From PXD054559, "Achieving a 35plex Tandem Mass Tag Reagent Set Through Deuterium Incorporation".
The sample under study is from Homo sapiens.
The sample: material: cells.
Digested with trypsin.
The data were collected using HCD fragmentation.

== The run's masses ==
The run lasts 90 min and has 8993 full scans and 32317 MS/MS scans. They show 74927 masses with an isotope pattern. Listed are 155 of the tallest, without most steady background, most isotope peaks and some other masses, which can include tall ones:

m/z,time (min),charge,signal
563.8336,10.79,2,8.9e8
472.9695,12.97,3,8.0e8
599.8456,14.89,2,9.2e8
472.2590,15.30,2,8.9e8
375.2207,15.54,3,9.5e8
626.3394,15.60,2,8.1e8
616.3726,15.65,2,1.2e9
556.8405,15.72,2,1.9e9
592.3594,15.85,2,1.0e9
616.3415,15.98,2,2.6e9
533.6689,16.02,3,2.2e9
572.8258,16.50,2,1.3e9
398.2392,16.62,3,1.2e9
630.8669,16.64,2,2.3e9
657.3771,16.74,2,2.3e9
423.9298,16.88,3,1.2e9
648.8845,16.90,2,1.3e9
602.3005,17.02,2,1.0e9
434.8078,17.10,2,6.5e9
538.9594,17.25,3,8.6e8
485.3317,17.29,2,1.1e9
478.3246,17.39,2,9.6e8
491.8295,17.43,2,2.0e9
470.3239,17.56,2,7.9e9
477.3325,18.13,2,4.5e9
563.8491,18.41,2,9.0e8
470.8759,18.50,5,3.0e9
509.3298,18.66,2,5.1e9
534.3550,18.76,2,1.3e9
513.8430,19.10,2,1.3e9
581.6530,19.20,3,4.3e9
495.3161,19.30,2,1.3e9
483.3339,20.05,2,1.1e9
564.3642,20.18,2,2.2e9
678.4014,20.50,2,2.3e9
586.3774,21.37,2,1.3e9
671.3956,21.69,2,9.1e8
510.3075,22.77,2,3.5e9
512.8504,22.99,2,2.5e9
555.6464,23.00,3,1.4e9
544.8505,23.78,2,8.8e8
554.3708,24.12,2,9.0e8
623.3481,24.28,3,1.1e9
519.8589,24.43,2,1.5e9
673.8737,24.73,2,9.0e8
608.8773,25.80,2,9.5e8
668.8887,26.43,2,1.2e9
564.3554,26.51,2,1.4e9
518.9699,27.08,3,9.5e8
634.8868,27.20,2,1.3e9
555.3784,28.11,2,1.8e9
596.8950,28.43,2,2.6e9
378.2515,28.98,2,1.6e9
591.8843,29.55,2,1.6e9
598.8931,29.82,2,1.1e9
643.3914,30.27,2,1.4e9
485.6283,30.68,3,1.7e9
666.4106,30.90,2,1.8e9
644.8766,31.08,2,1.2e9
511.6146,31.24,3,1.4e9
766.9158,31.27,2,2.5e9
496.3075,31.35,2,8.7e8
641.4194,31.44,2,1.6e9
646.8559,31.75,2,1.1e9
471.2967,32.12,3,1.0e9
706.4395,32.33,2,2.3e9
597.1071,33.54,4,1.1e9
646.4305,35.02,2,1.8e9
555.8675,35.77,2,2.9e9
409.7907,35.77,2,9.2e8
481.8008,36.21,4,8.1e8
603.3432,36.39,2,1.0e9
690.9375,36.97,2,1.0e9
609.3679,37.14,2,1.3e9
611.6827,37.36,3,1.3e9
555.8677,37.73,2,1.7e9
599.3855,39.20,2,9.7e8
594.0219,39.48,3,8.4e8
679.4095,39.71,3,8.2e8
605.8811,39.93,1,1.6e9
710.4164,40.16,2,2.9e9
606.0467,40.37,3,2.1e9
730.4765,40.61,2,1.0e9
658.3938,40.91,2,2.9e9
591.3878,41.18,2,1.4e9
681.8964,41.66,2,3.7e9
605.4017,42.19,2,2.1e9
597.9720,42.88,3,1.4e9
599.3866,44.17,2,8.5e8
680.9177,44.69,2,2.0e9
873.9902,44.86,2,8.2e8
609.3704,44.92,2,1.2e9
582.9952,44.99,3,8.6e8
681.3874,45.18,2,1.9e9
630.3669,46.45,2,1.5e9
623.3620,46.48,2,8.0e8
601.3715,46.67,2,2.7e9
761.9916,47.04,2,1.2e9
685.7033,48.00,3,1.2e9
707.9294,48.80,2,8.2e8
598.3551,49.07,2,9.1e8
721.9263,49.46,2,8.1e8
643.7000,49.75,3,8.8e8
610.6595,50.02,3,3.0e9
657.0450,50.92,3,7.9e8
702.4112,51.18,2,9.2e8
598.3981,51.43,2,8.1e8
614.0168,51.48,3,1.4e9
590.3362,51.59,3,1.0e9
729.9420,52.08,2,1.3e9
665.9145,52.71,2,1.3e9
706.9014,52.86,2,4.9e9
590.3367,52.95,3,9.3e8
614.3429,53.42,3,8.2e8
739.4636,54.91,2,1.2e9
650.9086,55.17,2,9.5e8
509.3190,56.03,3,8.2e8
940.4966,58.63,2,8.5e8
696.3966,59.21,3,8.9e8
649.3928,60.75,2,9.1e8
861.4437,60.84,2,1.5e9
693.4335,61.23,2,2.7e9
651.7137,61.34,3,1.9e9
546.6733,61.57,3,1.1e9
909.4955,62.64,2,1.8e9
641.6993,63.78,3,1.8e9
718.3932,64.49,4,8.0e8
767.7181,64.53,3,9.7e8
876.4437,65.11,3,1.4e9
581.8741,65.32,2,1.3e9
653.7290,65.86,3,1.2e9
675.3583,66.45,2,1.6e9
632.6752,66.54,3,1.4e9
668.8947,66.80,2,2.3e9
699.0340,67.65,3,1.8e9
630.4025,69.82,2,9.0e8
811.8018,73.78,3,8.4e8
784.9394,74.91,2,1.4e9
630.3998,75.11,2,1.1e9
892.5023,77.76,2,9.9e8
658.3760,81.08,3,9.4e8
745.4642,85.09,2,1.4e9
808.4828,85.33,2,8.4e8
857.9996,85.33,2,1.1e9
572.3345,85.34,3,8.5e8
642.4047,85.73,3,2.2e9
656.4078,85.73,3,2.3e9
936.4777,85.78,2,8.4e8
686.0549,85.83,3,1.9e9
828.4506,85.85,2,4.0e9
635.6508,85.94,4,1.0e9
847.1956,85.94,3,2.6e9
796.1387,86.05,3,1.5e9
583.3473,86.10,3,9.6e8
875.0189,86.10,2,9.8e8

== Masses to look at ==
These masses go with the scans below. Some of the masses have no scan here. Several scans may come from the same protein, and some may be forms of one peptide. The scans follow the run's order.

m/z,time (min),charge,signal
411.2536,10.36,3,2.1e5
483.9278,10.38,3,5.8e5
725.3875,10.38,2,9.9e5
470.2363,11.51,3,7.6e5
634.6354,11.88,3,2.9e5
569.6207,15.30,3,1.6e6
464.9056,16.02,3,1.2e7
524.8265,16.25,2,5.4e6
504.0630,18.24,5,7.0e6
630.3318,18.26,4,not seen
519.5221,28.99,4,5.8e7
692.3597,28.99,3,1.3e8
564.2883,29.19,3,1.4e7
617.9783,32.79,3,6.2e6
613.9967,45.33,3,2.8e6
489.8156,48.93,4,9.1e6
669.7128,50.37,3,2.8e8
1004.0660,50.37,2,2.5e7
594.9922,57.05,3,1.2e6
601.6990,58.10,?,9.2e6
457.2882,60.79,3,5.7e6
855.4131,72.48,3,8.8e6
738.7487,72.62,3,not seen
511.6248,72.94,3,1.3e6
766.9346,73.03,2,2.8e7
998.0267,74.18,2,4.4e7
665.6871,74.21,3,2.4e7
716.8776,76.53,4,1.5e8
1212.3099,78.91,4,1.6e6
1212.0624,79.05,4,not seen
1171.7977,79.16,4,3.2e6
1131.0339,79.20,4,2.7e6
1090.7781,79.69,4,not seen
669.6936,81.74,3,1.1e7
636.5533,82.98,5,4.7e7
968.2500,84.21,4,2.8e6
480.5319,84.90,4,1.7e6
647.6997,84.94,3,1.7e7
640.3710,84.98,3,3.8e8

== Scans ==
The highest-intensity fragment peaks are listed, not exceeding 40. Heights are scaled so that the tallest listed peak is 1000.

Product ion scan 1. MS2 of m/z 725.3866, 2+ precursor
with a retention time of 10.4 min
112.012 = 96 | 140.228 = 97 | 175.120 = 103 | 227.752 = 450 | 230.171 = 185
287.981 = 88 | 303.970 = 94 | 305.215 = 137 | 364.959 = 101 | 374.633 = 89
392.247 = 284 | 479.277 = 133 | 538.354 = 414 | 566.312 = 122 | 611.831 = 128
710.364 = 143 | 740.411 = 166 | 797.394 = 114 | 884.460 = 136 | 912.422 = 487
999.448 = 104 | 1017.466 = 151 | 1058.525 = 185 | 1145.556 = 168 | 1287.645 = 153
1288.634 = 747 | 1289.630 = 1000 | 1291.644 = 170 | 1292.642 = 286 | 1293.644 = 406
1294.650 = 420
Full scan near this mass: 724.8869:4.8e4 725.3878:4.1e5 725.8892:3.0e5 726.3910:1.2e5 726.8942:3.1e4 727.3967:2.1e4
Explained peaks:
- y2, 538.354
- y4, 740.411
- y6, 884.460
- y8, 1058.525
- b1, 392.247
- b2, 479.277
- b3, 566.312
- b5, 710.364
- b6, 797.394
- b7, 912.422
- b8, 999.448
- whole tag, 305.215
Best hit: (+304.21)-SSSGSSDSK(+304.21)
Probability correct: 99%

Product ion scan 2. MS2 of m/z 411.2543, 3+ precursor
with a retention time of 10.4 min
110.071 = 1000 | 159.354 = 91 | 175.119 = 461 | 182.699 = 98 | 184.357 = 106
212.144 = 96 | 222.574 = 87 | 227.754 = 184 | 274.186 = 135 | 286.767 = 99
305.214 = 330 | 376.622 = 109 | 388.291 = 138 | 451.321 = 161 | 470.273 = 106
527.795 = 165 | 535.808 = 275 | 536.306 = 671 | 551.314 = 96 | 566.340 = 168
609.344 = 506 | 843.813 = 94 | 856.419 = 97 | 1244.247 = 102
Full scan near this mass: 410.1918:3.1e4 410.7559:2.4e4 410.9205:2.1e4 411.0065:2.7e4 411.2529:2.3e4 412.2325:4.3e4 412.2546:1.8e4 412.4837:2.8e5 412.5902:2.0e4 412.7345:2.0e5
Explained peaks: no ion series assigned
Best hit: no confident match

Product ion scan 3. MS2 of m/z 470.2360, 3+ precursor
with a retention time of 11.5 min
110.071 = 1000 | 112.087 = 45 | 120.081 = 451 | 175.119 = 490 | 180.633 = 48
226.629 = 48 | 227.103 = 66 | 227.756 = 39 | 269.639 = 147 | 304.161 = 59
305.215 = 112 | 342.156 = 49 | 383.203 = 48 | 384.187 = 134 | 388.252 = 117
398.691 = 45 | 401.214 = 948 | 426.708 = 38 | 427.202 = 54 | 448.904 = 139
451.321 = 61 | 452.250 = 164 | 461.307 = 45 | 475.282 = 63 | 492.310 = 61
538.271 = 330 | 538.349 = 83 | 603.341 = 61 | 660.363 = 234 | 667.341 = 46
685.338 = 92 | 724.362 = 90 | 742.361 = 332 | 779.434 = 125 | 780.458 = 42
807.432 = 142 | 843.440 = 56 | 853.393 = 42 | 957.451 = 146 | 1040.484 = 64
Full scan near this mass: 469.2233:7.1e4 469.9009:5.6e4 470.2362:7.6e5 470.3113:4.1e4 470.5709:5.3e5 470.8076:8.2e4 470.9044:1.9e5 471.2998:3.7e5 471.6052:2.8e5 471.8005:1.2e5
Explained peaks:
- y1, 175.119
- y2, 304.161
- y3, 401.214
- y4, 538.271
- y4++, 269.639
- y5, 685.338
- y6, 742.361
- y8, 957.451
- b1, 452.250
- b3, 667.341
- b4, 724.362
- y3-H2O, 383.203
- y3-NH3, 384.187
- y7-NH3, 853.393
- y7-H2O++, 426.708
- y7-NH3++, 427.202
- b2-CH4SO, 475.282
- b3-CH4SO, 603.341
- b4-CH4SO, 660.363
- b5-CH4SO, 807.432
- prec-CH4SO+++, 448.904
- PE internal, 227.103
- GFH internal, 342.156
- immonium H, 110.071
- immonium R-NH3, 112.087
- immonium F, 120.081
- whole tag, 305.215
Best hit: (+304.21)-M(+15.99)SQGFHPER
Probability correct: 99%

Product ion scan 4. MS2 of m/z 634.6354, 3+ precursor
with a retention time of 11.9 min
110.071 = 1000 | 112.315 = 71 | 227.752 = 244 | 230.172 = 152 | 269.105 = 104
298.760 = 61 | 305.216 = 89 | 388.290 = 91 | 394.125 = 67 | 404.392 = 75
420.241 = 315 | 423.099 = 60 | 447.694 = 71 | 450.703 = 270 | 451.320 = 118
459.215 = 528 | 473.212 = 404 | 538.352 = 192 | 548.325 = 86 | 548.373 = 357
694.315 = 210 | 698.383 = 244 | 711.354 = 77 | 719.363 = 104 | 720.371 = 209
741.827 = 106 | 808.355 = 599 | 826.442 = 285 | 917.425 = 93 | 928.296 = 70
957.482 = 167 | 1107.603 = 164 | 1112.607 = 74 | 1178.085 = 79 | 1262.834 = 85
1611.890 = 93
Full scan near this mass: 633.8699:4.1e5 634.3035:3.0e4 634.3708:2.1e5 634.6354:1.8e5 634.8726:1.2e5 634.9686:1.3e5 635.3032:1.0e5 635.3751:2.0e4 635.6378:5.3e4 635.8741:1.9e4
Explained peaks:
- y1, 451.320
- y2, 538.352
- y3, 698.383
- y4, 826.442
- y5, 957.482
- y10++, 741.827
- b1, 420.241
- b4, 694.315
- b5, 808.355
- b6++, 473.212
- HM internal, 269.105
- immonium H, 110.071
- whole tag, 305.216
Best hit: (+304.21)-N(+0.98)GGC(+57.02)NHMQC(+57.02)SK(+304.21)
Probability correct: 99%

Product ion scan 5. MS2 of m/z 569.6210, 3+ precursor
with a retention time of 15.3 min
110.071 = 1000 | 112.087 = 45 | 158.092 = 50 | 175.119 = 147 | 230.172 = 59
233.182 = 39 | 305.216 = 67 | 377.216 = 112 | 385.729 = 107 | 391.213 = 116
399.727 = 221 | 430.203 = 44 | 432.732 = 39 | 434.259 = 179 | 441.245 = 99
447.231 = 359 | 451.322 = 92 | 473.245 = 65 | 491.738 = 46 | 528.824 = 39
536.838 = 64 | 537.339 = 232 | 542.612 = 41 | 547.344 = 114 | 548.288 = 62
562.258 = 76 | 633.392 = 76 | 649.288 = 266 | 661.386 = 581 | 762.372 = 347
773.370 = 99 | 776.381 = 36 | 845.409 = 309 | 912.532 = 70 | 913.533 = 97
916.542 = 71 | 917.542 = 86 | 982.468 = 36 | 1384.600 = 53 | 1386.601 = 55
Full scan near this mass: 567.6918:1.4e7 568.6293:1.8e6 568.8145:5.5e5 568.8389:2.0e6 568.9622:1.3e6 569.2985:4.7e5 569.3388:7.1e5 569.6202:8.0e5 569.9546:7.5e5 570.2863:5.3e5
Explained peaks:
- y1, 175.119
- y4, 447.231
- y5, 562.258
- y6, 649.288
- y7, 762.372
- b1, 434.259
- b2, 547.344
- b3, 661.386
- b4++, 399.727
- b5++, 473.245
- y1-NH3, 158.092
- y4-NH3, 430.203
- y8-CH4SO, 845.409
- y9-CH4SO, 982.468
- b4-NH3++, 391.213
- a3, 633.392
- prec-CH4SO+++, 548.288
- immonium H, 110.071
- immonium R-NH3, 112.087
- whole tag, 305.216
Best hit: (+304.21)-ELNHM(+15.99)LSDTGNR
Probability correct: 99%

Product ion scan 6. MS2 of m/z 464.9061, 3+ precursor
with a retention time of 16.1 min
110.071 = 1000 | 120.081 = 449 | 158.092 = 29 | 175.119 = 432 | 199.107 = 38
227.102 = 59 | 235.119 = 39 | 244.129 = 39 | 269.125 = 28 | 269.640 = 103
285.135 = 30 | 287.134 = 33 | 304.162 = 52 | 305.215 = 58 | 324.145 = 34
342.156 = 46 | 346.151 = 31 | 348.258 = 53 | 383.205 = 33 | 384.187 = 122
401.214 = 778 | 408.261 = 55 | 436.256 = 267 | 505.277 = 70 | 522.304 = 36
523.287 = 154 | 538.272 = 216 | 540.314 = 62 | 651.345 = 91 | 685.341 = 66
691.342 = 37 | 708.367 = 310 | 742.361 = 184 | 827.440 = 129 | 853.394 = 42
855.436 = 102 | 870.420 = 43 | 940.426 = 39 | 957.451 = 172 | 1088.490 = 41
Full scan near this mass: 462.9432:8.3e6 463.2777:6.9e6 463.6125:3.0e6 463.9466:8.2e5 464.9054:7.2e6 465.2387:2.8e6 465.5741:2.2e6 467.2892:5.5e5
Relative to scan 3, this peptide measures about 15.99 Da lighter. Shared peaks include that scan's y1, y2, y3, y4, y4++, y5, y6 and y8. Moved by the same mass: that scan's b1 to 436.256, b3 to 651.345, b4 to 708.367.
Explained peaks:
- y1, 175.119
- y2, 304.162
- y3, 401.214
- y4, 538.272
- y4++, 269.640
- y5, 685.341
- y6, 742.361
- y7, 870.420
- y8, 957.451
- b1, 436.256
- b2, 523.287
- b3, 651.345
- b4, 708.367
- b5, 855.436
- y1-NH3, 158.092
- y2-NH3, 287.134
- y3-H2O, 383.205
- y3-NH3, 384.187
- y7-NH3, 853.394
- y8-NH3, 940.426
- b2-H2O, 505.277
- b4-NH3, 691.342
- a1, 408.261
- a5, 827.440
- PE-CO internal, 199.107
- PE internal, 227.102
- HP internal, 235.119
- FH internal, 285.135
- GFH internal, 342.156
- immonium H, 110.071
- immonium F, 120.081
- whole tag, 305.215
Best hit: (+304.21)-MSQGFHPER
Probability correct: 99%

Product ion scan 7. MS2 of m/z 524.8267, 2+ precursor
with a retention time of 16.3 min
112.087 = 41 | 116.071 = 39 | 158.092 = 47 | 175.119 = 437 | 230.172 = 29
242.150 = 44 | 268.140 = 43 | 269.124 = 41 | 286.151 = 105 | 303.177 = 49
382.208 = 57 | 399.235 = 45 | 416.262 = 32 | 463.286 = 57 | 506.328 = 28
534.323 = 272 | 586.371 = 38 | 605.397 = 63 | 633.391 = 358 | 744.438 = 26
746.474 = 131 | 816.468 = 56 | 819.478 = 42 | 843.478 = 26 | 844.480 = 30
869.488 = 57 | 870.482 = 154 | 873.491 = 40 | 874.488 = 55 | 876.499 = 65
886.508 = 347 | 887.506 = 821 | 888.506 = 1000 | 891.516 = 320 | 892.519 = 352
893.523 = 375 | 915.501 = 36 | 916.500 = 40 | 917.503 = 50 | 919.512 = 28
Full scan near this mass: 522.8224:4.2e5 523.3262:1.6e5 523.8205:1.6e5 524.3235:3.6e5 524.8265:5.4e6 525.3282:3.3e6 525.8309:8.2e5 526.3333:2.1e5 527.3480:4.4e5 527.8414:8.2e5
Explained peaks:
- y1, 175.119
- y2, 303.177
- y3, 416.262
- y5, 586.371
- b2, 463.286
- b3, 534.323
- b4, 633.391
- b5, 746.474
- y1-NH3, 158.092
- y2-NH3, 286.151
- y3-NH3, 399.235
- a3, 506.328
- a4, 605.397
- immonium R-NH3, 112.087
Best hit: (+304.21)-GTAVLQR
Probability correct: 99%

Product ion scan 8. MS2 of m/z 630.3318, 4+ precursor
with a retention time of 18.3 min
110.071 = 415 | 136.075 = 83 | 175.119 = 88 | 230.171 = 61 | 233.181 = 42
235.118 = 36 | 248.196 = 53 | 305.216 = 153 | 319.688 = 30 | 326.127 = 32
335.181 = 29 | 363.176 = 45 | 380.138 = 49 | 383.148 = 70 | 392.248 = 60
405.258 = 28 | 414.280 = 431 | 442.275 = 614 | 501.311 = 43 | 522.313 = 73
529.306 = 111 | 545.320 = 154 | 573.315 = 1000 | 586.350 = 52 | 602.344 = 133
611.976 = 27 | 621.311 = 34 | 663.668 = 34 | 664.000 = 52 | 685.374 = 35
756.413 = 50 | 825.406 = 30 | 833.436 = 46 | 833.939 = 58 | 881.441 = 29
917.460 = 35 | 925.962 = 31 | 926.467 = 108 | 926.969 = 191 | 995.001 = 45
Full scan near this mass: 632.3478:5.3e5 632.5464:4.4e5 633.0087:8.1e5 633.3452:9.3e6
Explained peaks:
- y1, 175.119
- y4, 522.313
- y5, 685.374
- y6, 756.413
- y9++, 573.315
- y15++, 925.962
- b1, 392.248
- b2, 529.306
- y15-NH3++, 917.460
- a2, 501.311
- PH internal, 235.118
- immonium H, 110.071
- immonium Y, 136.075
- whole tag, 305.216
- y15++ isotope, 926.467
- y15++ 2nd isotope, 926.969
Best hit: (+304.21)-SHHGEHERPEFIAYPHLR isolated at M+2
Probability correct: 85%

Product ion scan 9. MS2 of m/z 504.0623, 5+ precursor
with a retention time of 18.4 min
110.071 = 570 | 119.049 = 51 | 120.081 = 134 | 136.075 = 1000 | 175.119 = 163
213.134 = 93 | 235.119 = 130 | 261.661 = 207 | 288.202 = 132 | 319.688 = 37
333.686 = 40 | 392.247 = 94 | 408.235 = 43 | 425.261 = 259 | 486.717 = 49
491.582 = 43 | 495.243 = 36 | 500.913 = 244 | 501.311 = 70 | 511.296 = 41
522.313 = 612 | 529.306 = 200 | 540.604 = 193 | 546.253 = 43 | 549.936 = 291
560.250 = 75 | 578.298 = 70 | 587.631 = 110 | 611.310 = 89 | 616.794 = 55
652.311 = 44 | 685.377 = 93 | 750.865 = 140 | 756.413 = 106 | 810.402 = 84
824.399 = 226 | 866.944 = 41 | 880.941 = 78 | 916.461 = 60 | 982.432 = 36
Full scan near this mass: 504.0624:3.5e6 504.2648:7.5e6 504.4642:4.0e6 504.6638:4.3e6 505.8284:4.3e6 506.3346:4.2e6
Explained peaks:
- y1, 175.119
- y2, 288.202
- y3, 425.261
- y3++, 213.134
- y4, 522.313
- y4++, 261.661
- y5, 685.377
- y6, 756.413
- b1, 392.247
- b2, 529.306
- b3++, 333.686
- b6++, 495.243
- b10++, 750.865
- b10+++, 500.913
- b11++, 824.399
- b11+++, 549.936
- b12++, 880.941
- b12+++, 587.631
- b13++, 916.461
- b13+++, 611.310
- y3-NH3, 408.235
- b2-H2O, 511.296
- a2, 501.311
- PH internal, 235.119
- immonium H, 110.071
- immonium F, 120.081
- immonium Y, 136.075
Best hit: (+304.21)-SHHGEHERPEFIAYPHLR
Probability correct: 99%

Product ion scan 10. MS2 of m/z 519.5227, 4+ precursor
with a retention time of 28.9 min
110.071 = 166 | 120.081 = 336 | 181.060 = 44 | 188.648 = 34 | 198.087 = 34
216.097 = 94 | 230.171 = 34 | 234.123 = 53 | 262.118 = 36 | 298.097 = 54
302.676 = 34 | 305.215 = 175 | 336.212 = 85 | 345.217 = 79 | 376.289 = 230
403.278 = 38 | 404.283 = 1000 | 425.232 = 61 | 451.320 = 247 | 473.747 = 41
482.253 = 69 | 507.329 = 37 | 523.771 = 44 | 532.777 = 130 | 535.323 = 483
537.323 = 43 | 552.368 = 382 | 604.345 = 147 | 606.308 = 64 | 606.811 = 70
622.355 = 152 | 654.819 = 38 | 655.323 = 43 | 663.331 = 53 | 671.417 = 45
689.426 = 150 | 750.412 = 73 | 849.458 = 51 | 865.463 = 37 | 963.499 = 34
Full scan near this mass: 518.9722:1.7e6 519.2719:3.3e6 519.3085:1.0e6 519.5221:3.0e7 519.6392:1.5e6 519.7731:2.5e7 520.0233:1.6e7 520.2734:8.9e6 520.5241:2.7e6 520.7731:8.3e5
Explained peaks:
- y1, 451.320
- y2, 552.368
- y3, 689.426
- y3++, 345.217
- y4, 849.458
- y4++, 425.232
- y5, 963.499
- y5++, 482.253
- y6++, 532.777
- y7++, 606.308
- y8++, 663.331
- b1, 404.283
- b2, 535.323
- b3, 622.355
- b4, 750.412
- y3-H2O, 671.417
- y3-H2O++, 336.212
- y6-H2O++, 523.771
- y8-NH3++, 654.819
- b3-H2O, 604.345
- a1, 376.289
- a2, 507.329
- SQ-H2O internal, 198.087
- SQ internal, 216.097
- NF-CO internal, 234.123
- NF internal, 262.118
- C(+57.02)H internal, 298.097
- immonium H, 110.071
- immonium F, 120.081
- whole tag, 305.215
- y7++ isotope, 606.811
- y8-NH3++ isotope, 655.323
Best hit: (+304.21)-VMSQNFTNC(+57.02)HTK(+304.21)
Probability correct: 99%

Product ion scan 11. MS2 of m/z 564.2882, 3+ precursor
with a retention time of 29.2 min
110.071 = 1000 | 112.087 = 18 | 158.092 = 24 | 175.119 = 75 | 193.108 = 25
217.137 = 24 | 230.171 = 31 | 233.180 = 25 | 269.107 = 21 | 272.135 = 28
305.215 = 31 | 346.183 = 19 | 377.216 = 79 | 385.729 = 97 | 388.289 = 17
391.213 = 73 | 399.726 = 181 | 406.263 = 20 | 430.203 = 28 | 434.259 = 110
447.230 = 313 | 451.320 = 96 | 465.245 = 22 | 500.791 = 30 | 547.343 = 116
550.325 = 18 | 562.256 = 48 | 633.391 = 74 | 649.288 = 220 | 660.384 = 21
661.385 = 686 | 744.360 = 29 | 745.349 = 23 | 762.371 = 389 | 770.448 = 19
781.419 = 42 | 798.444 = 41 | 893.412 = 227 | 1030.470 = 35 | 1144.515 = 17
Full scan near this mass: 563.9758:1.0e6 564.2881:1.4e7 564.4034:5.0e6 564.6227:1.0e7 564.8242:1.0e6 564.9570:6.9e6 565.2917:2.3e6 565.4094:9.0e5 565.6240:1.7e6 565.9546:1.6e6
Against scan 5, this peptide measures about 16.00 Da lighter. The peaks in common include that scan's b2, b3, b4++, y1, y4, y5, y6 and y7. Moved by the same mass, divided by the ion's charge: scan 5's b5++ to 465.245.
Explained peaks:
- y1, 175.119
- y3, 346.183
- y4, 447.230
- y5, 562.256
- y6, 649.288
- y7, 762.371
- y8, 893.412
- y9, 1030.470
- y10, 1144.515
- b1, 434.259
- b2, 547.343
- b3, 661.385
- b4, 798.444
- b4++, 399.726
- b5++, 465.245
- y1-NH3, 158.092
- y2-NH3, 272.135
- y4-NH3, 430.203
- y7-H2O, 744.360
- y7-NH3, 745.349
- b4-NH3, 781.419
- b4-NH3++, 391.213
- a1, 406.263
- a3, 633.391
- a4, 770.448
- HM internal, 269.107
- immonium H, 110.071
- immonium R-NH3, 112.087
- whole tag, 305.215
Best hit: (+304.21)-ELNHMLSDTGNR
Probability correct: 99%

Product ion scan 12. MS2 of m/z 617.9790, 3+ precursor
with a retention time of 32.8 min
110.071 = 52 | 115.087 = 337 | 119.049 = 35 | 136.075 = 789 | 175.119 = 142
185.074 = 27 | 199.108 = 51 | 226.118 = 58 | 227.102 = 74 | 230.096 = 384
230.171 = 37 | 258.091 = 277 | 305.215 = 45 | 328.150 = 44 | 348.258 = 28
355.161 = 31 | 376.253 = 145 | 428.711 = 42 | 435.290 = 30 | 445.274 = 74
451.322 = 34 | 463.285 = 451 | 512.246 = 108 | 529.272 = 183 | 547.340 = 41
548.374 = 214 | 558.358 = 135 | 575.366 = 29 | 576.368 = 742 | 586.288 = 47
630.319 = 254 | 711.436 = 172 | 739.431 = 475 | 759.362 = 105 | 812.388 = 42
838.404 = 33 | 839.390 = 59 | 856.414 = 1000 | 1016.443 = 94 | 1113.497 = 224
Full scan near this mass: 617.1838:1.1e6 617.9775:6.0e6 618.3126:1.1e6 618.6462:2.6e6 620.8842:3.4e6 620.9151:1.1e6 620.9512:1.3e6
Explained peaks:
- y1, 175.119
- y4, 529.272
- y5, 630.319
- y6, 759.362
- y7, 856.414
- y7++, 428.711
- y8, 1016.443
- y9, 1113.497
- b1, 376.253
- b2, 463.285
- b3, 576.368
- b4, 739.431
- y4-NH3, 512.246
- y7-H2O, 838.404
- y7-NH3, 839.390
- b2-H2O, 445.274
- b3-H2O, 558.358
- a1, 348.258
- a2, 435.290
- a3, 548.374
- a4, 711.436
- TP internal, 199.108
- PQ internal, 226.118
- PE internal, 227.102
- PC(+57.02)-CO internal, 230.096
- PC(+57.02) internal, 258.091
- PET internal, 328.150
- PQE internal, 355.161
- immonium Y, 136.075
- whole tag, 305.215
Best hit: (+304.21)-ASLYPC(+57.02)PETPQER
Probability correct: 99%

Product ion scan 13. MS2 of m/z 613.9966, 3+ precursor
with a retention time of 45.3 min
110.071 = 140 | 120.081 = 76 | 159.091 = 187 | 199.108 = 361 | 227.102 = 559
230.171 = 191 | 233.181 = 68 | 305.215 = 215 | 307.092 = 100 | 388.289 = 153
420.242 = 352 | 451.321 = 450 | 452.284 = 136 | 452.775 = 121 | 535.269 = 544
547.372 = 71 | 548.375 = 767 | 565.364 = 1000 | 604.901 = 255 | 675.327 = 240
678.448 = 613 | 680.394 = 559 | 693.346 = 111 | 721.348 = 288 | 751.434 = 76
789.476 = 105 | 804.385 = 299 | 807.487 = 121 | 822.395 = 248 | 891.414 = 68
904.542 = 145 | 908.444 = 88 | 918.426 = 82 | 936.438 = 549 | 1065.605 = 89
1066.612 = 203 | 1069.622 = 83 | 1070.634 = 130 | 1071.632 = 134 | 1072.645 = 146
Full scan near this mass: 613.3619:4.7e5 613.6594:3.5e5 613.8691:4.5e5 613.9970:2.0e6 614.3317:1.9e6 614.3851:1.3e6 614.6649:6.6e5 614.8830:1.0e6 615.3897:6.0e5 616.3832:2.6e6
Explained peaks:
- y1, 451.321
- y3, 678.448
- y4, 807.487
- y5, 904.542
- y5++, 452.775
- b1, 420.242
- y2-NH3, 547.372
- y4-H2O, 789.476
- whole tag, 305.215
Best hit: (+304.21)-DSQADDPENIK(+304.21)
Probability correct: 90%

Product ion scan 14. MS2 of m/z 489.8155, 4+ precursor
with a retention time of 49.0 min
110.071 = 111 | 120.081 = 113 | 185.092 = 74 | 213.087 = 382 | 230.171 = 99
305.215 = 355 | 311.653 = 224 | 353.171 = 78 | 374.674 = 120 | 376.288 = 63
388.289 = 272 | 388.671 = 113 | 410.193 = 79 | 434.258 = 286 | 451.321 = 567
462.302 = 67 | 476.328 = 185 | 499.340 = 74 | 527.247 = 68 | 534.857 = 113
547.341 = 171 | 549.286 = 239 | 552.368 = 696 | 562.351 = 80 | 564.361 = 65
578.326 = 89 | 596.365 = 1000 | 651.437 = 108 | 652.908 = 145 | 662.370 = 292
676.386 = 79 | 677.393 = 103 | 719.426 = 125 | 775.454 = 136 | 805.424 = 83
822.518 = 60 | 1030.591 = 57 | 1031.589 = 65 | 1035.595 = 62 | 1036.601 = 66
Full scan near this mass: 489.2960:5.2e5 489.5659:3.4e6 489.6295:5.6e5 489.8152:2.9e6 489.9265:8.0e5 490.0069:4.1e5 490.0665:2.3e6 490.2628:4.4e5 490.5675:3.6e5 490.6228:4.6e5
Explained peaks:
- y1, 451.321
- y3++, 499.340
- y4++, 534.857
- b2, 549.286
- b3, 662.370
- b4, 775.454
- whole tag, 305.215
Best hit: (+304.21)-DEILLANK(+304.21)K(+304.21)
Probability correct: 95%
Alternatives: (+304.21)-ELK(+304.21)PDIVTK(+304.21) isolated at M+1 [5%]
More than one sequence is compatible with the scan.

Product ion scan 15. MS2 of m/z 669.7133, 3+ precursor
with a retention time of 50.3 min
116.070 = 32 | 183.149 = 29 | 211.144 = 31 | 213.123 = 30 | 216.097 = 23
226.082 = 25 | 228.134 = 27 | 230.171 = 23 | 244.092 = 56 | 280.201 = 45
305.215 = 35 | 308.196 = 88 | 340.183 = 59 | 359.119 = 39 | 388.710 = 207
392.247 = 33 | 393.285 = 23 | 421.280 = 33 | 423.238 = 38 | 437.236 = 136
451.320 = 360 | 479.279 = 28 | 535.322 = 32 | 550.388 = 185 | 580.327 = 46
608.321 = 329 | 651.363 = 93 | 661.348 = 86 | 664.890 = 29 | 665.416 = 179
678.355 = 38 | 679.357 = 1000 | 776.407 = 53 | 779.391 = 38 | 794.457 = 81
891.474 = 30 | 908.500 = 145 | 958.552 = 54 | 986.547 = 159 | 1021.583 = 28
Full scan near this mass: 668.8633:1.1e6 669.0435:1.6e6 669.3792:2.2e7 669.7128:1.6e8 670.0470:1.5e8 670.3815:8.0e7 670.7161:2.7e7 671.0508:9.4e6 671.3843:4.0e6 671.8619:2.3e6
Explained peaks:
- y1, 451.320
- y2, 550.388
- y3, 665.416
- y4, 794.457
- y5, 908.500
- y6, 1021.583
- y9++, 664.890
- b1, 392.247
- b2, 479.279
- b3, 608.321
- b4, 679.357
- b5, 776.407
- b7, 986.547
- y5-NH3, 891.474
- b4-H2O, 661.348
- a3, 580.327
- a4, 651.363
- a7, 958.552
- PL-CO internal, 183.149
- PL internal, 211.144
- NE-CO internal, 216.097
- NE-H2O internal, 226.082
- IN internal, 228.134
- NE internal, 244.092
- PPL internal, 308.196
- NED internal, 359.119
- PPLI internal, 421.280
- PPLIN internal, 535.322
- whole tag, 305.215
Best hit: (+304.21)-SSEAPPLINEDVK(+304.21)
Probability correct: 99%

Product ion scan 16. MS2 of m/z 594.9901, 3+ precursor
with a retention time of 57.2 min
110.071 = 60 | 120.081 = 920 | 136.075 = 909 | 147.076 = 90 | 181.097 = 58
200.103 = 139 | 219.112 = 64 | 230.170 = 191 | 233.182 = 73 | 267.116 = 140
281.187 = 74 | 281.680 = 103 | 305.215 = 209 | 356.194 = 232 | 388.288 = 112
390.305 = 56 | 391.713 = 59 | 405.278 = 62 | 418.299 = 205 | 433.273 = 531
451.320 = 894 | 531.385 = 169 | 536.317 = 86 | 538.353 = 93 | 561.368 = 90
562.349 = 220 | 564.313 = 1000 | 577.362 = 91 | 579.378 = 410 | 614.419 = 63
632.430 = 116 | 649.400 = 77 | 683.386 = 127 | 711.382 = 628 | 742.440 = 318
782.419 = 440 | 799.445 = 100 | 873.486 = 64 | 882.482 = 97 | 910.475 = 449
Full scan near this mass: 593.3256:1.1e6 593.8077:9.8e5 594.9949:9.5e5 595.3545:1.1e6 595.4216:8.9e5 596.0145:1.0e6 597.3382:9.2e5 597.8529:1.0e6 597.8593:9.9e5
Explained peaks:
- y1, 451.320
- y2, 579.378
- y3, 742.440
- y4, 873.486
- b1, 433.273
- b2, 564.313
- b3, 711.382
- b4, 782.419
- b5, 910.475
- y2-H2O, 561.368
- y2-NH3, 562.349
- y2-NH3++, 281.680
- a1, 405.278
- a2, 536.317
- a3, 683.386
- a5, 882.482
- AQ internal, 200.103
- FA internal, 219.112
- immonium F, 120.081
- immonium Y, 136.075
- whole tag, 305.215
Best hit: (+304.21)-QMFAQMYQK(+304.21)
Probability correct: 99%

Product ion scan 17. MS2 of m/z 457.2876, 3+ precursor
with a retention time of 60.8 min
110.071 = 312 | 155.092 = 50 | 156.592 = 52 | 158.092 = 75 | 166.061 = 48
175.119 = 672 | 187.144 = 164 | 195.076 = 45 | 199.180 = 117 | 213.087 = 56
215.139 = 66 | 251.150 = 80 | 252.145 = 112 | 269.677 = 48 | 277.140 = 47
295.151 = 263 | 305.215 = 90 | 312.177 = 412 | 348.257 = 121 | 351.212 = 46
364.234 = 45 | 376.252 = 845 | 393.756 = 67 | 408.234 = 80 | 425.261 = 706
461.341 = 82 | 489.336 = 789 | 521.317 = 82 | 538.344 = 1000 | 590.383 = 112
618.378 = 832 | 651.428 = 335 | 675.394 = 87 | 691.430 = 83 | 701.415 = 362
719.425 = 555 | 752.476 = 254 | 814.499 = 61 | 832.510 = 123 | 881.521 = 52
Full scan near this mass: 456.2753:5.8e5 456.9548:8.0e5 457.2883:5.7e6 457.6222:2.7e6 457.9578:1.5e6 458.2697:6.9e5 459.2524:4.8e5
Explained peaks:
- y1, 175.119
- y2, 312.177
- y2++, 156.592
- y3, 425.261
- y4, 538.344
- y4++, 269.677
- y5, 651.428
- y6, 752.476
- y7, 881.521
- b1, 376.252
- b2, 489.336
- b3, 618.378
- b4, 719.425
- b5, 832.510
- y1-NH3, 158.092
- y2-NH3, 295.151
- y3-NH3, 408.234
- y4-NH3, 521.317
- b4-H2O, 701.415
- b5-H2O, 814.499
- a1, 348.257
- a2, 461.341
- a3, 590.383
- a4, 691.430
- TL-CO internal, 187.144
- TL internal, 215.139
- IH internal, 251.150
- LIH internal, 364.234
- immonium H, 110.071
- whole tag, 305.215
Best hit: (+304.21)-ALETLLIHR
Probability correct: 99%

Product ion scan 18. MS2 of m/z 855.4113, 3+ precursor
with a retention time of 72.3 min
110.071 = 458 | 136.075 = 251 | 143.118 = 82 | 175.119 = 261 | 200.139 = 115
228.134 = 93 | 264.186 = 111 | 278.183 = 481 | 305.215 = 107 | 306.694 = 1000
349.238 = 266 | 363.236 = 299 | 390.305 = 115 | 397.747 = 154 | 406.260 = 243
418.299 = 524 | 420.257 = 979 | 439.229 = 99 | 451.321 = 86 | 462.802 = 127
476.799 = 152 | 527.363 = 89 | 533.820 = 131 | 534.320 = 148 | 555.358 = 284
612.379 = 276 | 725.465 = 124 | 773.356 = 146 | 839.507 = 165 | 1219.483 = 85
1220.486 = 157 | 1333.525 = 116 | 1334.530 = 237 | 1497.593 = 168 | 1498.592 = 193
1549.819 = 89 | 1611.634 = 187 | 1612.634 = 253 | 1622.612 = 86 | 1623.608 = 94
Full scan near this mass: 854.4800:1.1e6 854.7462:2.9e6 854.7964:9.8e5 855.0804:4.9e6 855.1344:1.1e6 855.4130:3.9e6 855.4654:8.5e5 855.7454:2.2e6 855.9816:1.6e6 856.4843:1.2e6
Explained peaks:
- y1, 175.119
- y3, 439.229
- y6, 773.356
- b1, 418.299
- b2, 555.358
- b2++, 278.183
- b3, 612.379
- b3++, 306.694
- b4, 725.465
- b4++, 363.236
- b5, 839.507
- b5++, 420.257
- b6++, 476.799
- b7++, 533.820
- a1, 390.305
- a2, 527.363
- LN-CO internal, 200.139
- LN internal, 228.134
- immonium H, 110.071
- immonium Y, 136.075
- whole tag, 305.215
- b7++ isotope, 534.320
Best hit: (+304.21)-LHGLNINYNCEICGNYTYR
Probability correct: 90%

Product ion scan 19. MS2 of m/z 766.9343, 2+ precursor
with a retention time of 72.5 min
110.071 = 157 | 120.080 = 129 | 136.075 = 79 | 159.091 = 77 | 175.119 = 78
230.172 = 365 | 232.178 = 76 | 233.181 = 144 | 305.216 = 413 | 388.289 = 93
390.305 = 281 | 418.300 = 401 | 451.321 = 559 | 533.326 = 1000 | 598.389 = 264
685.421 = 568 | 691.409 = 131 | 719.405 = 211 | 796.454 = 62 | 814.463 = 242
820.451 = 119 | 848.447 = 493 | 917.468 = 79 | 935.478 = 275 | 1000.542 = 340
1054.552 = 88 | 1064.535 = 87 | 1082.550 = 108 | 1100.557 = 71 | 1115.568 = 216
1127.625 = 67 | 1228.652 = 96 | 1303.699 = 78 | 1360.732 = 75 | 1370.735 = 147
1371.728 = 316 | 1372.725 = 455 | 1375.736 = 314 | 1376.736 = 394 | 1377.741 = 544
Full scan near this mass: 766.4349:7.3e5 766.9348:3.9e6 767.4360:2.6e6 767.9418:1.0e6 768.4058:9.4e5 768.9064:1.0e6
Explained peaks:
- y1, 451.321
- y2, 598.389
- y3, 685.421
- y4, 814.463
- y5, 1000.542
- y6, 1115.568
- b1, 418.300
- b2, 533.326
- b3, 719.405
- b4, 848.447
- b5, 935.478
- b6, 1082.550
- y4-H2O, 796.454
- b5-H2O, 917.468
- b6-H2O, 1064.535
- a1, 390.305
- a3, 691.409
- a4, 820.451
- a6, 1054.552
- immonium F, 120.080
- immonium W, 159.091
- whole tag, 305.216
Best hit: (+304.21)-LDWESFK(+304.21)
Probability correct: 99%

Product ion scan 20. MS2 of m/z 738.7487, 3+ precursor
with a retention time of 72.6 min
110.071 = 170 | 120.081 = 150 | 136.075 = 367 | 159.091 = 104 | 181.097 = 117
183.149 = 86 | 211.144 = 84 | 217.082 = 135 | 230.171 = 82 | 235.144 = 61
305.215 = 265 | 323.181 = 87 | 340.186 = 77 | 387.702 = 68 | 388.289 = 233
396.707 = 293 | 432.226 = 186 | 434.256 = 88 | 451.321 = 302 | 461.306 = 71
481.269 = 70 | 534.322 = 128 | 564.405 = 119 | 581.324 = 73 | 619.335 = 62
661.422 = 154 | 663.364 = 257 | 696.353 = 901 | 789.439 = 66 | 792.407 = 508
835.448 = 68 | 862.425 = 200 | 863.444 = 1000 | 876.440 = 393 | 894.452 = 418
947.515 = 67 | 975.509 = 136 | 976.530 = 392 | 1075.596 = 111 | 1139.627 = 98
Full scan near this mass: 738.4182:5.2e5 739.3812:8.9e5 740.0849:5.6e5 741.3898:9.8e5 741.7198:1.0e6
Explained peaks:
- y1, 451.321
- y2, 564.405
- y3, 661.422
- y7, 1139.627
- b3, 534.322
- b4, 663.364
- b5, 792.407
- b6, 863.444
- b7, 976.530
- b8, 1075.596
- a6, 835.448
- immonium Y, 136.075
- whole tag, 305.215
Best hit: (+304.21)-AGTEEAIVYSDID(-18.01)LK(+304.21)
Probability correct: 80%

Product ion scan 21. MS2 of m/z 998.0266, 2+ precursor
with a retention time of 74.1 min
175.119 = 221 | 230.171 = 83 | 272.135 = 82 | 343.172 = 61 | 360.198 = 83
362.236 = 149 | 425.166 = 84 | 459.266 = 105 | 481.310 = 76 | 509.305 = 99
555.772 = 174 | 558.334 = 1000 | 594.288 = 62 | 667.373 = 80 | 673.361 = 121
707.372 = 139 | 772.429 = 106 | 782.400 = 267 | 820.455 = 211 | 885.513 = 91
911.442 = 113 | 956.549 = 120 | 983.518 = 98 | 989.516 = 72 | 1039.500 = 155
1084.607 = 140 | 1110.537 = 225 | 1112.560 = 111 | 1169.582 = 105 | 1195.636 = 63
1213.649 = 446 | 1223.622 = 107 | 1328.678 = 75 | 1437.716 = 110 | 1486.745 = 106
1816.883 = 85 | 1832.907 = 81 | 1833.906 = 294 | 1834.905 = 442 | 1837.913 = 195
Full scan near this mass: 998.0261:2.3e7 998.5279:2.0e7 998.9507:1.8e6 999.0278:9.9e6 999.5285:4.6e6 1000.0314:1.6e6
Explained peaks:
- y1, 175.119
- y3, 360.198
- y4, 459.266
- y5, 558.334
- y6, 673.361
- y7, 772.429
- y8, 885.513
- y9, 956.549
- y10, 1084.607
- y11, 1213.649
- y12, 1328.678
- y14, 1486.745
- b1, 362.236
- b2, 509.305
- b4, 667.373
- b5, 782.400
- b6, 911.442
- b7, 1039.500
- b8, 1110.537
- b9, 1223.622
- b11, 1437.716
- y2-NH3, 272.135
- y3-NH3, 343.172
- y11-H2O, 1195.636
- a2, 481.310
- prec-NH3++, 989.516
Best hit: (+304.21)-GFGTDEQAIVDVVANR
Probability correct: 99%

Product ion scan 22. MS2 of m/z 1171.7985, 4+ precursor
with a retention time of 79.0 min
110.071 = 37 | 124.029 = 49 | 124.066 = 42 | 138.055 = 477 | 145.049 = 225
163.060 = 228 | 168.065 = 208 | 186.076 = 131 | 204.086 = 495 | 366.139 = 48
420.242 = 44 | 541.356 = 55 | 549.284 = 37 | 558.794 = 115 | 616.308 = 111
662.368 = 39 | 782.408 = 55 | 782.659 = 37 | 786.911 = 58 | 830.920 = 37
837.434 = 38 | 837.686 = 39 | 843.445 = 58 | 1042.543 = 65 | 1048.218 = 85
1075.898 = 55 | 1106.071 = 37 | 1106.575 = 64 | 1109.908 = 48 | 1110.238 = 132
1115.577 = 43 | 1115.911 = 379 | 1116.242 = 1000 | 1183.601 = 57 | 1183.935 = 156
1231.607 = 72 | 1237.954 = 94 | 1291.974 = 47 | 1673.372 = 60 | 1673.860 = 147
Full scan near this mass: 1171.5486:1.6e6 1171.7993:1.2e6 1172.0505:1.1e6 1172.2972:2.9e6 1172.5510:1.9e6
Explained peaks:
- y4, 541.356
- y9++, 558.794
- y10, 1231.607
- y10++, 616.308
- y13++, 786.911
- y14++, 843.445
- y19++, 1106.071
- b1, 420.242
- b2, 549.284
- b3, 662.368
- HexNAc fragment oxonium, 138.055
- HexNAc-2H2O oxonium, 168.065
- HexNAc-H2O oxonium, 186.076
- HexNAc oxonium, 204.086
- HexHexNAc oxonium, 366.139
- Y0+++, 1048.218
- Y1+++, 1115.911
- Y2+++, 1183.601
- Y1++, 1673.372
- immonium H, 110.071
- y19++ isotope, 1106.575
- Y1+++ isotope, 1116.242
- Y2+++ isotope, 1183.935
- Y1++ isotope, 1673.860
Best hit: (+304.21)-DEIGN(+1540.53)VSTSHLLILDDSVEMEIRPR isolated at M+1
Probability correct: 90%

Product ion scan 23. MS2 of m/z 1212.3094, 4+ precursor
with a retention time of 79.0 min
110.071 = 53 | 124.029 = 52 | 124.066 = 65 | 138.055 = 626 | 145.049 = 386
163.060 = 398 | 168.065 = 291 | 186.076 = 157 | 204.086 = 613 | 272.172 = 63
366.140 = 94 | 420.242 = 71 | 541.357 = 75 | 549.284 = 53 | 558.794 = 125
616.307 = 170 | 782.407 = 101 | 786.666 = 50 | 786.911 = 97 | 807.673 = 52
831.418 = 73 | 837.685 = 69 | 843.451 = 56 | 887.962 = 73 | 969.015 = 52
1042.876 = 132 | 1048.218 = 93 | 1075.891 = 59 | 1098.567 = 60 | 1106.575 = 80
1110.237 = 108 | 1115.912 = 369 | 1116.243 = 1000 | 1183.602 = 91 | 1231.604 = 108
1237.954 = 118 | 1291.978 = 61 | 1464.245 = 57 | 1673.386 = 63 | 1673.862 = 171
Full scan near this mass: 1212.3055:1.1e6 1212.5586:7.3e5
Explained peaks:
- y2, 272.172
- y4, 541.357
- y9++, 558.794
- y10, 1231.604
- y10++, 616.307
- y13++, 786.911
- y14++, 843.451
- b1, 420.242
- b2, 549.284
- y9-H2O, 1098.567
- HexNAc fragment oxonium, 138.055
- HexNAc-2H2O oxonium, 168.065
- HexNAc-H2O oxonium, 186.076
- HexNAc oxonium, 204.086
- HexHexNAc oxonium, 366.140
- Y2++++, 887.962
- Y0+++, 1048.218
- Y1+++, 1115.912
- Y2+++, 1183.602
- Y1++, 1673.386
- immonium H, 110.071
- Y1+++ isotope, 1116.243
Best hit: (+304.21)-DEIGN(+1702.58)VSTSHLLILDDSVEMEIRPR isolated at M+1
Probability correct: 90%

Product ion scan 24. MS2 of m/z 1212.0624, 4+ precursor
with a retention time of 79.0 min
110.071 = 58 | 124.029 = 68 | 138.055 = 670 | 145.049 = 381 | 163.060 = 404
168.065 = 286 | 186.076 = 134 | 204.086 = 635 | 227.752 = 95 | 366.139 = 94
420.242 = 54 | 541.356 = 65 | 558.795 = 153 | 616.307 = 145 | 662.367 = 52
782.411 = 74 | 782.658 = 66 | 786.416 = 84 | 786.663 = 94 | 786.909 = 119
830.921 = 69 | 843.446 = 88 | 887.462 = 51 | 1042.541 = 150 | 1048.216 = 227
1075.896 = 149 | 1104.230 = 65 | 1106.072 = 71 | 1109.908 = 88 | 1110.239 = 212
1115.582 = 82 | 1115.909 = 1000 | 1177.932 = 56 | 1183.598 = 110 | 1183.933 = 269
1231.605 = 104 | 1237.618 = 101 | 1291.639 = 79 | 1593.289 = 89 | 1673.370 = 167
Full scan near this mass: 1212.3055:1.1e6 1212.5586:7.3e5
Explained peaks:
- y4, 541.356
- y9++, 558.795
- y10, 1231.605
- y10++, 616.307
- y13++, 786.909
- y14++, 843.446
- y19++, 1106.072
- b1, 420.242
- b3, 662.367
- HexNAc fragment oxonium, 138.055
- HexNAc-2H2O oxonium, 168.065
- HexNAc-H2O oxonium, 186.076
- HexNAc oxonium, 204.086
- HexHexNAc oxonium, 366.139
- Y0++++, 786.416
- Y0+++, 1048.216
- Y1+++, 1115.909
- Y2+++, 1183.598
- Y3+++, 1237.618
- Y4+++, 1291.639
- Y1++, 1673.370
- immonium H, 110.071
- Y0++++ isotope, 786.663
- Y2+++ isotope, 1183.933
Best hit: (+304.21)-DEIGN(+1702.58)VSTSHLLILDDSVEMEIRPR
Probability correct: 90%

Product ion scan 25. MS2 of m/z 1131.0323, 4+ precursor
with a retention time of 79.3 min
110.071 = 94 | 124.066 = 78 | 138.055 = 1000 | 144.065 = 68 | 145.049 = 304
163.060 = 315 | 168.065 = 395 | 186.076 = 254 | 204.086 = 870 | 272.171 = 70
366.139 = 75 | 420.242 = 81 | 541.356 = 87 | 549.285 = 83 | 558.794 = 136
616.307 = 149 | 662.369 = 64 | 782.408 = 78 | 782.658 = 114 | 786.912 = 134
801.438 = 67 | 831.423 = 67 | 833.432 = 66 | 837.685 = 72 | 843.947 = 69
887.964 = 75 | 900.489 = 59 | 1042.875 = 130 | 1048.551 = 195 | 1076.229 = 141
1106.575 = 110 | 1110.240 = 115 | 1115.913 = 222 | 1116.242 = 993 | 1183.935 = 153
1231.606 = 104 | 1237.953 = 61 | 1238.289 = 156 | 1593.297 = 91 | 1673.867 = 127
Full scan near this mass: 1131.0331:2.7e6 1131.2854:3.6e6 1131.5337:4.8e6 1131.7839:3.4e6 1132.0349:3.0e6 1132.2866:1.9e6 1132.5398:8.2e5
Explained peaks: no ion series assigned
Best hit: unassigned

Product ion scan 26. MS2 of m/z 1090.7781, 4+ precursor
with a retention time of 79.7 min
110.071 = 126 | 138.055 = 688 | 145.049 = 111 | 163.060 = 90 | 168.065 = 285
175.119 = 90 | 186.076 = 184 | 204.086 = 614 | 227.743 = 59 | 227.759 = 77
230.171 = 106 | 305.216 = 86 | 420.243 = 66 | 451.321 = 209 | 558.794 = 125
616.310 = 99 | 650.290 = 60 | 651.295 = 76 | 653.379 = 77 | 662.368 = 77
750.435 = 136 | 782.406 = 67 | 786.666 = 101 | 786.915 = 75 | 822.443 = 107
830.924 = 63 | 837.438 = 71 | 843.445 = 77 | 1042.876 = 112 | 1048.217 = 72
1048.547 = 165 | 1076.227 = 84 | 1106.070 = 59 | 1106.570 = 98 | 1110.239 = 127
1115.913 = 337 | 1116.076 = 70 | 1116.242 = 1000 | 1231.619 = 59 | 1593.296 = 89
Explained peaks:
- y1, 175.119
- y9++, 558.794
- y10, 1231.619
- y10++, 616.310
- y13++, 786.915
- y14++, 843.445
- y19++, 1106.070
- b1, 420.243
- b3, 662.368
- y5-NH3, 653.379
- b17-H2O++, 1048.547
- HexNAc fragment oxonium, 138.055
- HexNAc-2H2O oxonium, 168.065
- HexNAc-H2O oxonium, 186.076
- HexNAc oxonium, 204.086
- Y0+++, 1048.217
- Y1+++, 1115.913
- immonium H, 110.071
- whole tag, 305.216
- y19++ isotope, 1106.570
- Y1+++ isotope, 1116.242
Best hit: (+304.21)-DEIGN(+1216.42)VSTSHLLILDDSVEMEIRPR isolated at M+1
Probability correct: 90%

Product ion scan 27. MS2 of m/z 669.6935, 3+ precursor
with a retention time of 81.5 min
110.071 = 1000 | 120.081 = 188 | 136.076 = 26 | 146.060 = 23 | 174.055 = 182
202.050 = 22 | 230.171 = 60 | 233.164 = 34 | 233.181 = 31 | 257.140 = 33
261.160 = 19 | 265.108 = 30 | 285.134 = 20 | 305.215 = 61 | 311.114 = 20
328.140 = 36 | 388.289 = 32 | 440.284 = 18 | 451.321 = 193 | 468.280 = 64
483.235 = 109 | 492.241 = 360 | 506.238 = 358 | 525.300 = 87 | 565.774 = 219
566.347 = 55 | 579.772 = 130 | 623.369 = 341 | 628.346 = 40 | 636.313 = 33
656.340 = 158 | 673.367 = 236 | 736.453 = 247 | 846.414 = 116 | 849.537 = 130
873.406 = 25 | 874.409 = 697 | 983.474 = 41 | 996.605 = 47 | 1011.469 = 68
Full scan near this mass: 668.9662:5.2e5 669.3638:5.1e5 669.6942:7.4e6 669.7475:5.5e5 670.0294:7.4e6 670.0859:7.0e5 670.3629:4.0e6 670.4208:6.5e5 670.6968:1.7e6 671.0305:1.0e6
Explained peaks:
- y1, 451.321
- y2, 566.347
- y3, 623.369
- y4, 736.453
- y5, 849.537
- y6, 996.605
- b1, 468.280
- b2, 525.300
- b3, 656.340
- b4, 874.409
- b5, 1011.469
- b5++, 506.238
- b6++, 579.772
- b7++, 636.313
- a1, 440.284
- a3, 628.346
- a4, 846.414
- a5, 983.474
- FL-CO internal, 233.164
- HF-CO internal, 257.140
- FL internal, 261.160
- HF internal, 285.134
- immonium H, 110.071
- immonium F, 120.081
- immonium Y, 136.076
- whole tag, 305.215
Best hit: (+304.21)-YGMW(+31.99)HFLLGDK(+304.21)
Probability correct: 90%

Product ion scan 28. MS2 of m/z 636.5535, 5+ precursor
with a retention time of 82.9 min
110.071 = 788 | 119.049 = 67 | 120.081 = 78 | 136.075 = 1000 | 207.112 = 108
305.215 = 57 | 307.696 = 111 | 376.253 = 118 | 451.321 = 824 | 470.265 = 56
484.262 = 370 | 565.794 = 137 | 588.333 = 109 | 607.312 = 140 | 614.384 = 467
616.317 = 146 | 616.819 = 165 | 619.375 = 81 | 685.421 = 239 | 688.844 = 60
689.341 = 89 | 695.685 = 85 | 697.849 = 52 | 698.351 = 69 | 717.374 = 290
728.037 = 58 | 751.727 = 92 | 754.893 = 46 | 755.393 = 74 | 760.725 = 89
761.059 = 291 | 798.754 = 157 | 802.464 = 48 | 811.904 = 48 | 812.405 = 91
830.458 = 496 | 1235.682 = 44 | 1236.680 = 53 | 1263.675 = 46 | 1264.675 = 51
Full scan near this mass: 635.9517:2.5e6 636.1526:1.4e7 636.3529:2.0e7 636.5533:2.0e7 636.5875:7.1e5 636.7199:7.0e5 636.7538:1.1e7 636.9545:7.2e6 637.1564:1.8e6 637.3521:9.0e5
Explained peaks:
- y1, 451.321
- y2, 614.384
- y2++, 307.696
- y3, 685.421
- b1, 376.253
- b3, 588.333
- b4, 717.374
- b5, 830.458
- b6++, 484.262
- b7++, 565.794
- b8++, 616.317
- b9++, 697.849
- b11++, 811.904
- b17+++, 760.725
- b8-H2O++, 607.312
- b9-H2O++, 688.844
- a5, 802.464
- immonium H, 110.071
- immonium F, 120.081
- immonium Y, 136.075
- whole tag, 305.215
- b8++ isotope, 616.819
- b9-H2O++ isotope, 689.341
- b9++ isotope, 698.351
- b17+++ isotope, 761.059
- b11++ isotope, 812.405
Best hit: (+304.21)-APDELHYTYLDTFGRPVIVAYK(+304.21) isolated at M+2
Probability correct: 99%

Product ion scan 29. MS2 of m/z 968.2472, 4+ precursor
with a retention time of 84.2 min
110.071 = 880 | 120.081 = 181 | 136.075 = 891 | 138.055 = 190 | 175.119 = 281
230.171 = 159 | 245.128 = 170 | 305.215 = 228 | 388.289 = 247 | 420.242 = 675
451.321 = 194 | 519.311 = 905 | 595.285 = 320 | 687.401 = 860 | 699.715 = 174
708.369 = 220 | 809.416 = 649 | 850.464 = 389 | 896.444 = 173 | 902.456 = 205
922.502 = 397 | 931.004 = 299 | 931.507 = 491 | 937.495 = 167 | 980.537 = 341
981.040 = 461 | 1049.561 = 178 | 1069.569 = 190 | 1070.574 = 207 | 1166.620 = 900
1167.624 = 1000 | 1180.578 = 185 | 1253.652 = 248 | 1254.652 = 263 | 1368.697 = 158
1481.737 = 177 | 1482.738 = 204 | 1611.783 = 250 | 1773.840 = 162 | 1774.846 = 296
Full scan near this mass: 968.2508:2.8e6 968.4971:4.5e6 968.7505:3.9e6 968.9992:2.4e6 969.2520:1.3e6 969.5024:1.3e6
Explained peaks:
- y1, 175.119
- y5, 595.285
- y6, 708.369
- y7, 809.416
- y8, 922.502
- y9, 1069.569
- y10, 1166.620
- y11, 1253.652
- y13, 1481.737
- y15, 1773.840
- b1, 420.242
- b2, 519.311
- b4, 687.401
- b5, 850.464
- b6, 937.495
- b8, 1180.578
- b11++, 931.004
- b12++, 980.537
- b13+++, 699.715
- PF internal, 245.128
- immonium H, 110.071
- immonium F, 120.081
- immonium Y, 136.075
- whole tag, 305.215
- b11++ isotope, 931.507
- b12++ isotope, 981.040
- y9 isotope, 1070.574
- y10 isotope, 1167.624
- y11 isotope, 1254.652
- y13 isotope, 1482.738
- y15 isotope, 1774.846
Best hit: (+304.21)-DVPAYSQDTFK(+304.21)VHYENNSPFLTITSMTR
Probability correct: 99%

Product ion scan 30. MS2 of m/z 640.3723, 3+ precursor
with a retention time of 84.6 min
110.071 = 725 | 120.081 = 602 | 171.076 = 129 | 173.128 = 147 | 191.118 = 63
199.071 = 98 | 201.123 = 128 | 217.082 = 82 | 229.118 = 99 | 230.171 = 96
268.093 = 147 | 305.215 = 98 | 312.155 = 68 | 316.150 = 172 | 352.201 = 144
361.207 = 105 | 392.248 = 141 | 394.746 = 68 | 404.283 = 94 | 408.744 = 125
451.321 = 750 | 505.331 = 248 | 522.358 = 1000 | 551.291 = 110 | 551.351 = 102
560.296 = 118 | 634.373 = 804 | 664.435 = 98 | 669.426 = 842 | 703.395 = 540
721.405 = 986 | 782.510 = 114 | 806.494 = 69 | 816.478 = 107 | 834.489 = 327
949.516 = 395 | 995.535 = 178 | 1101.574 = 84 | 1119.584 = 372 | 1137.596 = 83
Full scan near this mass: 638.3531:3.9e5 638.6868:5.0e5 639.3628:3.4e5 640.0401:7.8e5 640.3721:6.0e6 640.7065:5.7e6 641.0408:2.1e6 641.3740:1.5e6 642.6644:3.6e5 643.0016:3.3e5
Explained peaks:
- y1, 451.321
- y2, 522.358
- y3, 669.426
- y4, 782.510
- b1, 392.248
- b2, 505.331
- b3, 634.373
- b4, 721.405
- b5, 834.489
- b6, 949.516
- b8, 1137.596
- b4-H2O, 703.395
- b5-H2O, 816.478
- b8-H2O, 1119.584
- a5, 806.494
- SL-CO internal, 173.128
- ES-H2O internal, 199.071
- SL internal, 201.123
- ES internal, 217.082
- LD internal, 229.118
- SLD internal, 316.150
- immonium F, 120.081
- whole tag, 305.215
Best hit: (+304.21)-SLESLDTSLFAK(+304.21)
Probability correct: 99%

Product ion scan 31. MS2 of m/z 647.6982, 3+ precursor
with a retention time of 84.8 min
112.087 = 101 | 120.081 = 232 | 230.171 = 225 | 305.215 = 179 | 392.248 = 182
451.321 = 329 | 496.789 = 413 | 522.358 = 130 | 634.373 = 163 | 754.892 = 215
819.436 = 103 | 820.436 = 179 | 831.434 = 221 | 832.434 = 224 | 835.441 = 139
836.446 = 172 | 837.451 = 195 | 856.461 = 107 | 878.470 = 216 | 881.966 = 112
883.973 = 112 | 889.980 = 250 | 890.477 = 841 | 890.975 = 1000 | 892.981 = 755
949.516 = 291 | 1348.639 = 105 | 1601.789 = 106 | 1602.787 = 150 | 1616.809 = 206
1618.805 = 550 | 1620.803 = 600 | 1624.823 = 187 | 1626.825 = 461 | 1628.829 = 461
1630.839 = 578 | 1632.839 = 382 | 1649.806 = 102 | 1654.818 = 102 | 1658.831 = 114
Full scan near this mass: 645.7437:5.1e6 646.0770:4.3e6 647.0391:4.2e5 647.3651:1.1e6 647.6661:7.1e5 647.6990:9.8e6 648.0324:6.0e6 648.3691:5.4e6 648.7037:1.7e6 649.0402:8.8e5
Explained peaks: no ion series assigned
Best hit: no reliable match

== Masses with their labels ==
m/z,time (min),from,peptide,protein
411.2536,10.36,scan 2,unknown,-
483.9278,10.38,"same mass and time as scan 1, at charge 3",(+304.21)-SSSGSSDSK(+304.21),SLBP
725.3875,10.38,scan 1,(+304.21)-SSSGSSDSK(+304.21),SLBP
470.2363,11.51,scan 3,(+304.21)-M(+15.99)SQGFHPER,EIF4G3
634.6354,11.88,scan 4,(+304.21)-N(+0.98)GGC(+57.02)NHMQC(+57.02)SK(+304.21),ARIH2
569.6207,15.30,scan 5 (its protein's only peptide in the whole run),(+304.21)-ELNHM(+15.99)LSDTGNR,S100A16 (rests on one peptide)
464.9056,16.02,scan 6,(+304.21)-MSQGFHPER,EIF4G3
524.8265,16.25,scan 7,(+304.21)-GTAVLQR,PLXNB2
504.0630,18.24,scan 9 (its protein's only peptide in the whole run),(+304.21)-SHHGEHERPEFIAYPHLR,COX6A1 (rests on one peptide)
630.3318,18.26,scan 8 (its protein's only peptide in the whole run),(+304.21)-SHHGEHERPEFIAYPHLR isolated at M+2,COX6A1 (rests on one peptide)
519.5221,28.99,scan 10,(+304.21)-VMSQNFTNC(+57.02)HTK(+304.21),G3BP1
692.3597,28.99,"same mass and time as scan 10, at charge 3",(+304.21)-VMSQNFTNC(+57.02)HTK(+304.21),G3BP1
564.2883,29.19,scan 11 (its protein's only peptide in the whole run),(+304.21)-ELNHMLSDTGNR,S100A16 (rests on one peptide)
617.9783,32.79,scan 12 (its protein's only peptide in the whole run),(+304.21)-ASLYPC(+57.02)PETPQER,ATP6V0A1 (rests on one peptide)
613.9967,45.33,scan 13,(+304.21)-DSQADDPENIK(+304.21),EIF4G3
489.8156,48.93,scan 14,(+304.21)-DEILLANK(+304.21)K(+304.21),ALDH18A1
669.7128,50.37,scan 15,(+304.21)-SSEAPPLINEDVK(+304.21),RPN1
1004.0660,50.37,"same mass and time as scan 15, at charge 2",(+304.21)-SSEAPPLINEDVK(+304.21),RPN1
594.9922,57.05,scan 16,(+304.21)-QMFAQMYQK(+304.21),ANXA7
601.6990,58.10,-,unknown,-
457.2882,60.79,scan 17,(+304.21)-ALETLLIHR,ALDH18A1
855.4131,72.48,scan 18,(+304.21)-LHGLNINYNCEICGNYTYR,SF3A3
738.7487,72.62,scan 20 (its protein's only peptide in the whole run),(+304.21)-AGTEEAIVYSDID(-18.01)LK(+304.21) (uncertain),"NIT2, if the peptide is right (rests on one peptide)"
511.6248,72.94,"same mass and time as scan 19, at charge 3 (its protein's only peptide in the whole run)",(+304.21)-LDWESFK(+304.21),CFDP1 (rests on one peptide)
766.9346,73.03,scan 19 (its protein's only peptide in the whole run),(+304.21)-LDWESFK(+304.21),CFDP1 (rests on one peptide)
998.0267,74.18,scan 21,(+304.21)-GFGTDEQAIVDVVANR,ANXA7
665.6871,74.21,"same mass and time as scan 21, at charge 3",(+304.21)-GFGTDEQAIVDVVANR,ANXA7
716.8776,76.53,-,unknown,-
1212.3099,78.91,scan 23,(+304.21)-DEIGN(+1702.58)VSTSHLLILDDSVEMEIRPR isolated at M+1,RPN1
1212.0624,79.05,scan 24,(+304.21)-DEIGN(+1702.58)VSTSHLLILDDSVEMEIRPR,RPN1
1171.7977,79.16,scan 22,(+304.21)-DEIGN(+1540.53)VSTSHLLILDDSVEMEIRPR isolated at M+1,RPN1
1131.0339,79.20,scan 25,unknown,-
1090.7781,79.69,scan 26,(+304.21)-DEIGN(+1216.42)VSTSHLLILDDSVEMEIRPR isolated at M+1,RPN1
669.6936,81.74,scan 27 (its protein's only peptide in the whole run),(+304.21)-YGMW(+31.99)HFLLGDK(+304.21),NDUFA10 (rests on one peptide)
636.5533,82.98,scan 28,(+304.21)-APDELHYTYLDTFGRPVIVAYK(+304.21) isolated at M+2,RPN1
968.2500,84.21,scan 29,(+304.21)-DVPAYSQDTFK(+304.21)VHYENNSPFLTITSMTR,RPN1
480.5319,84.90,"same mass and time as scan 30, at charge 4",(+304.21)-SLESLDTSLFAK(+304.21),SF3A3
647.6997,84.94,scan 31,unknown,-
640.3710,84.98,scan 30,(+304.21)-SLESLDTSLFAK(+304.21),SF3A3

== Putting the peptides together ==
- Scans 3, 6 and 13: 2 peptides of Eukaryotic translation initiation factor 4 gamma 3 (EIF4G3, O43432). These scans cover residues 548-556 and 740-750 of its 1585 residues.
- Scans 14 and 17: 2 peptides of Delta-1-pyrroline-5-carboxylate synthase (ALDH18A1, P54886). These scans cover residues 401-409 and 614-622 of its 795 residues.
- Scans 15, 22, 23, 24, 26, 28 and 29: 4 peptides of Dolichyl-diphosphooligosaccharide--protein glycosyltransferase subunit 1 (RPN1, P04843). These scans cover residues 25-37, 205-232, 295-319 and 392-413 of its 607 residues.
- Scans 16 and 21: 2 peptides of Annexin A7 (ANXA7, P20073). These scans cover residues 200-215 and 456-464 of its 488 residues.
- Scans 18 and 30: 2 peptides of Splicing factor 3A subunit 3 (SF3A3, Q12874). These scans cover residues 292-303 and 399-417 of its 501 residues.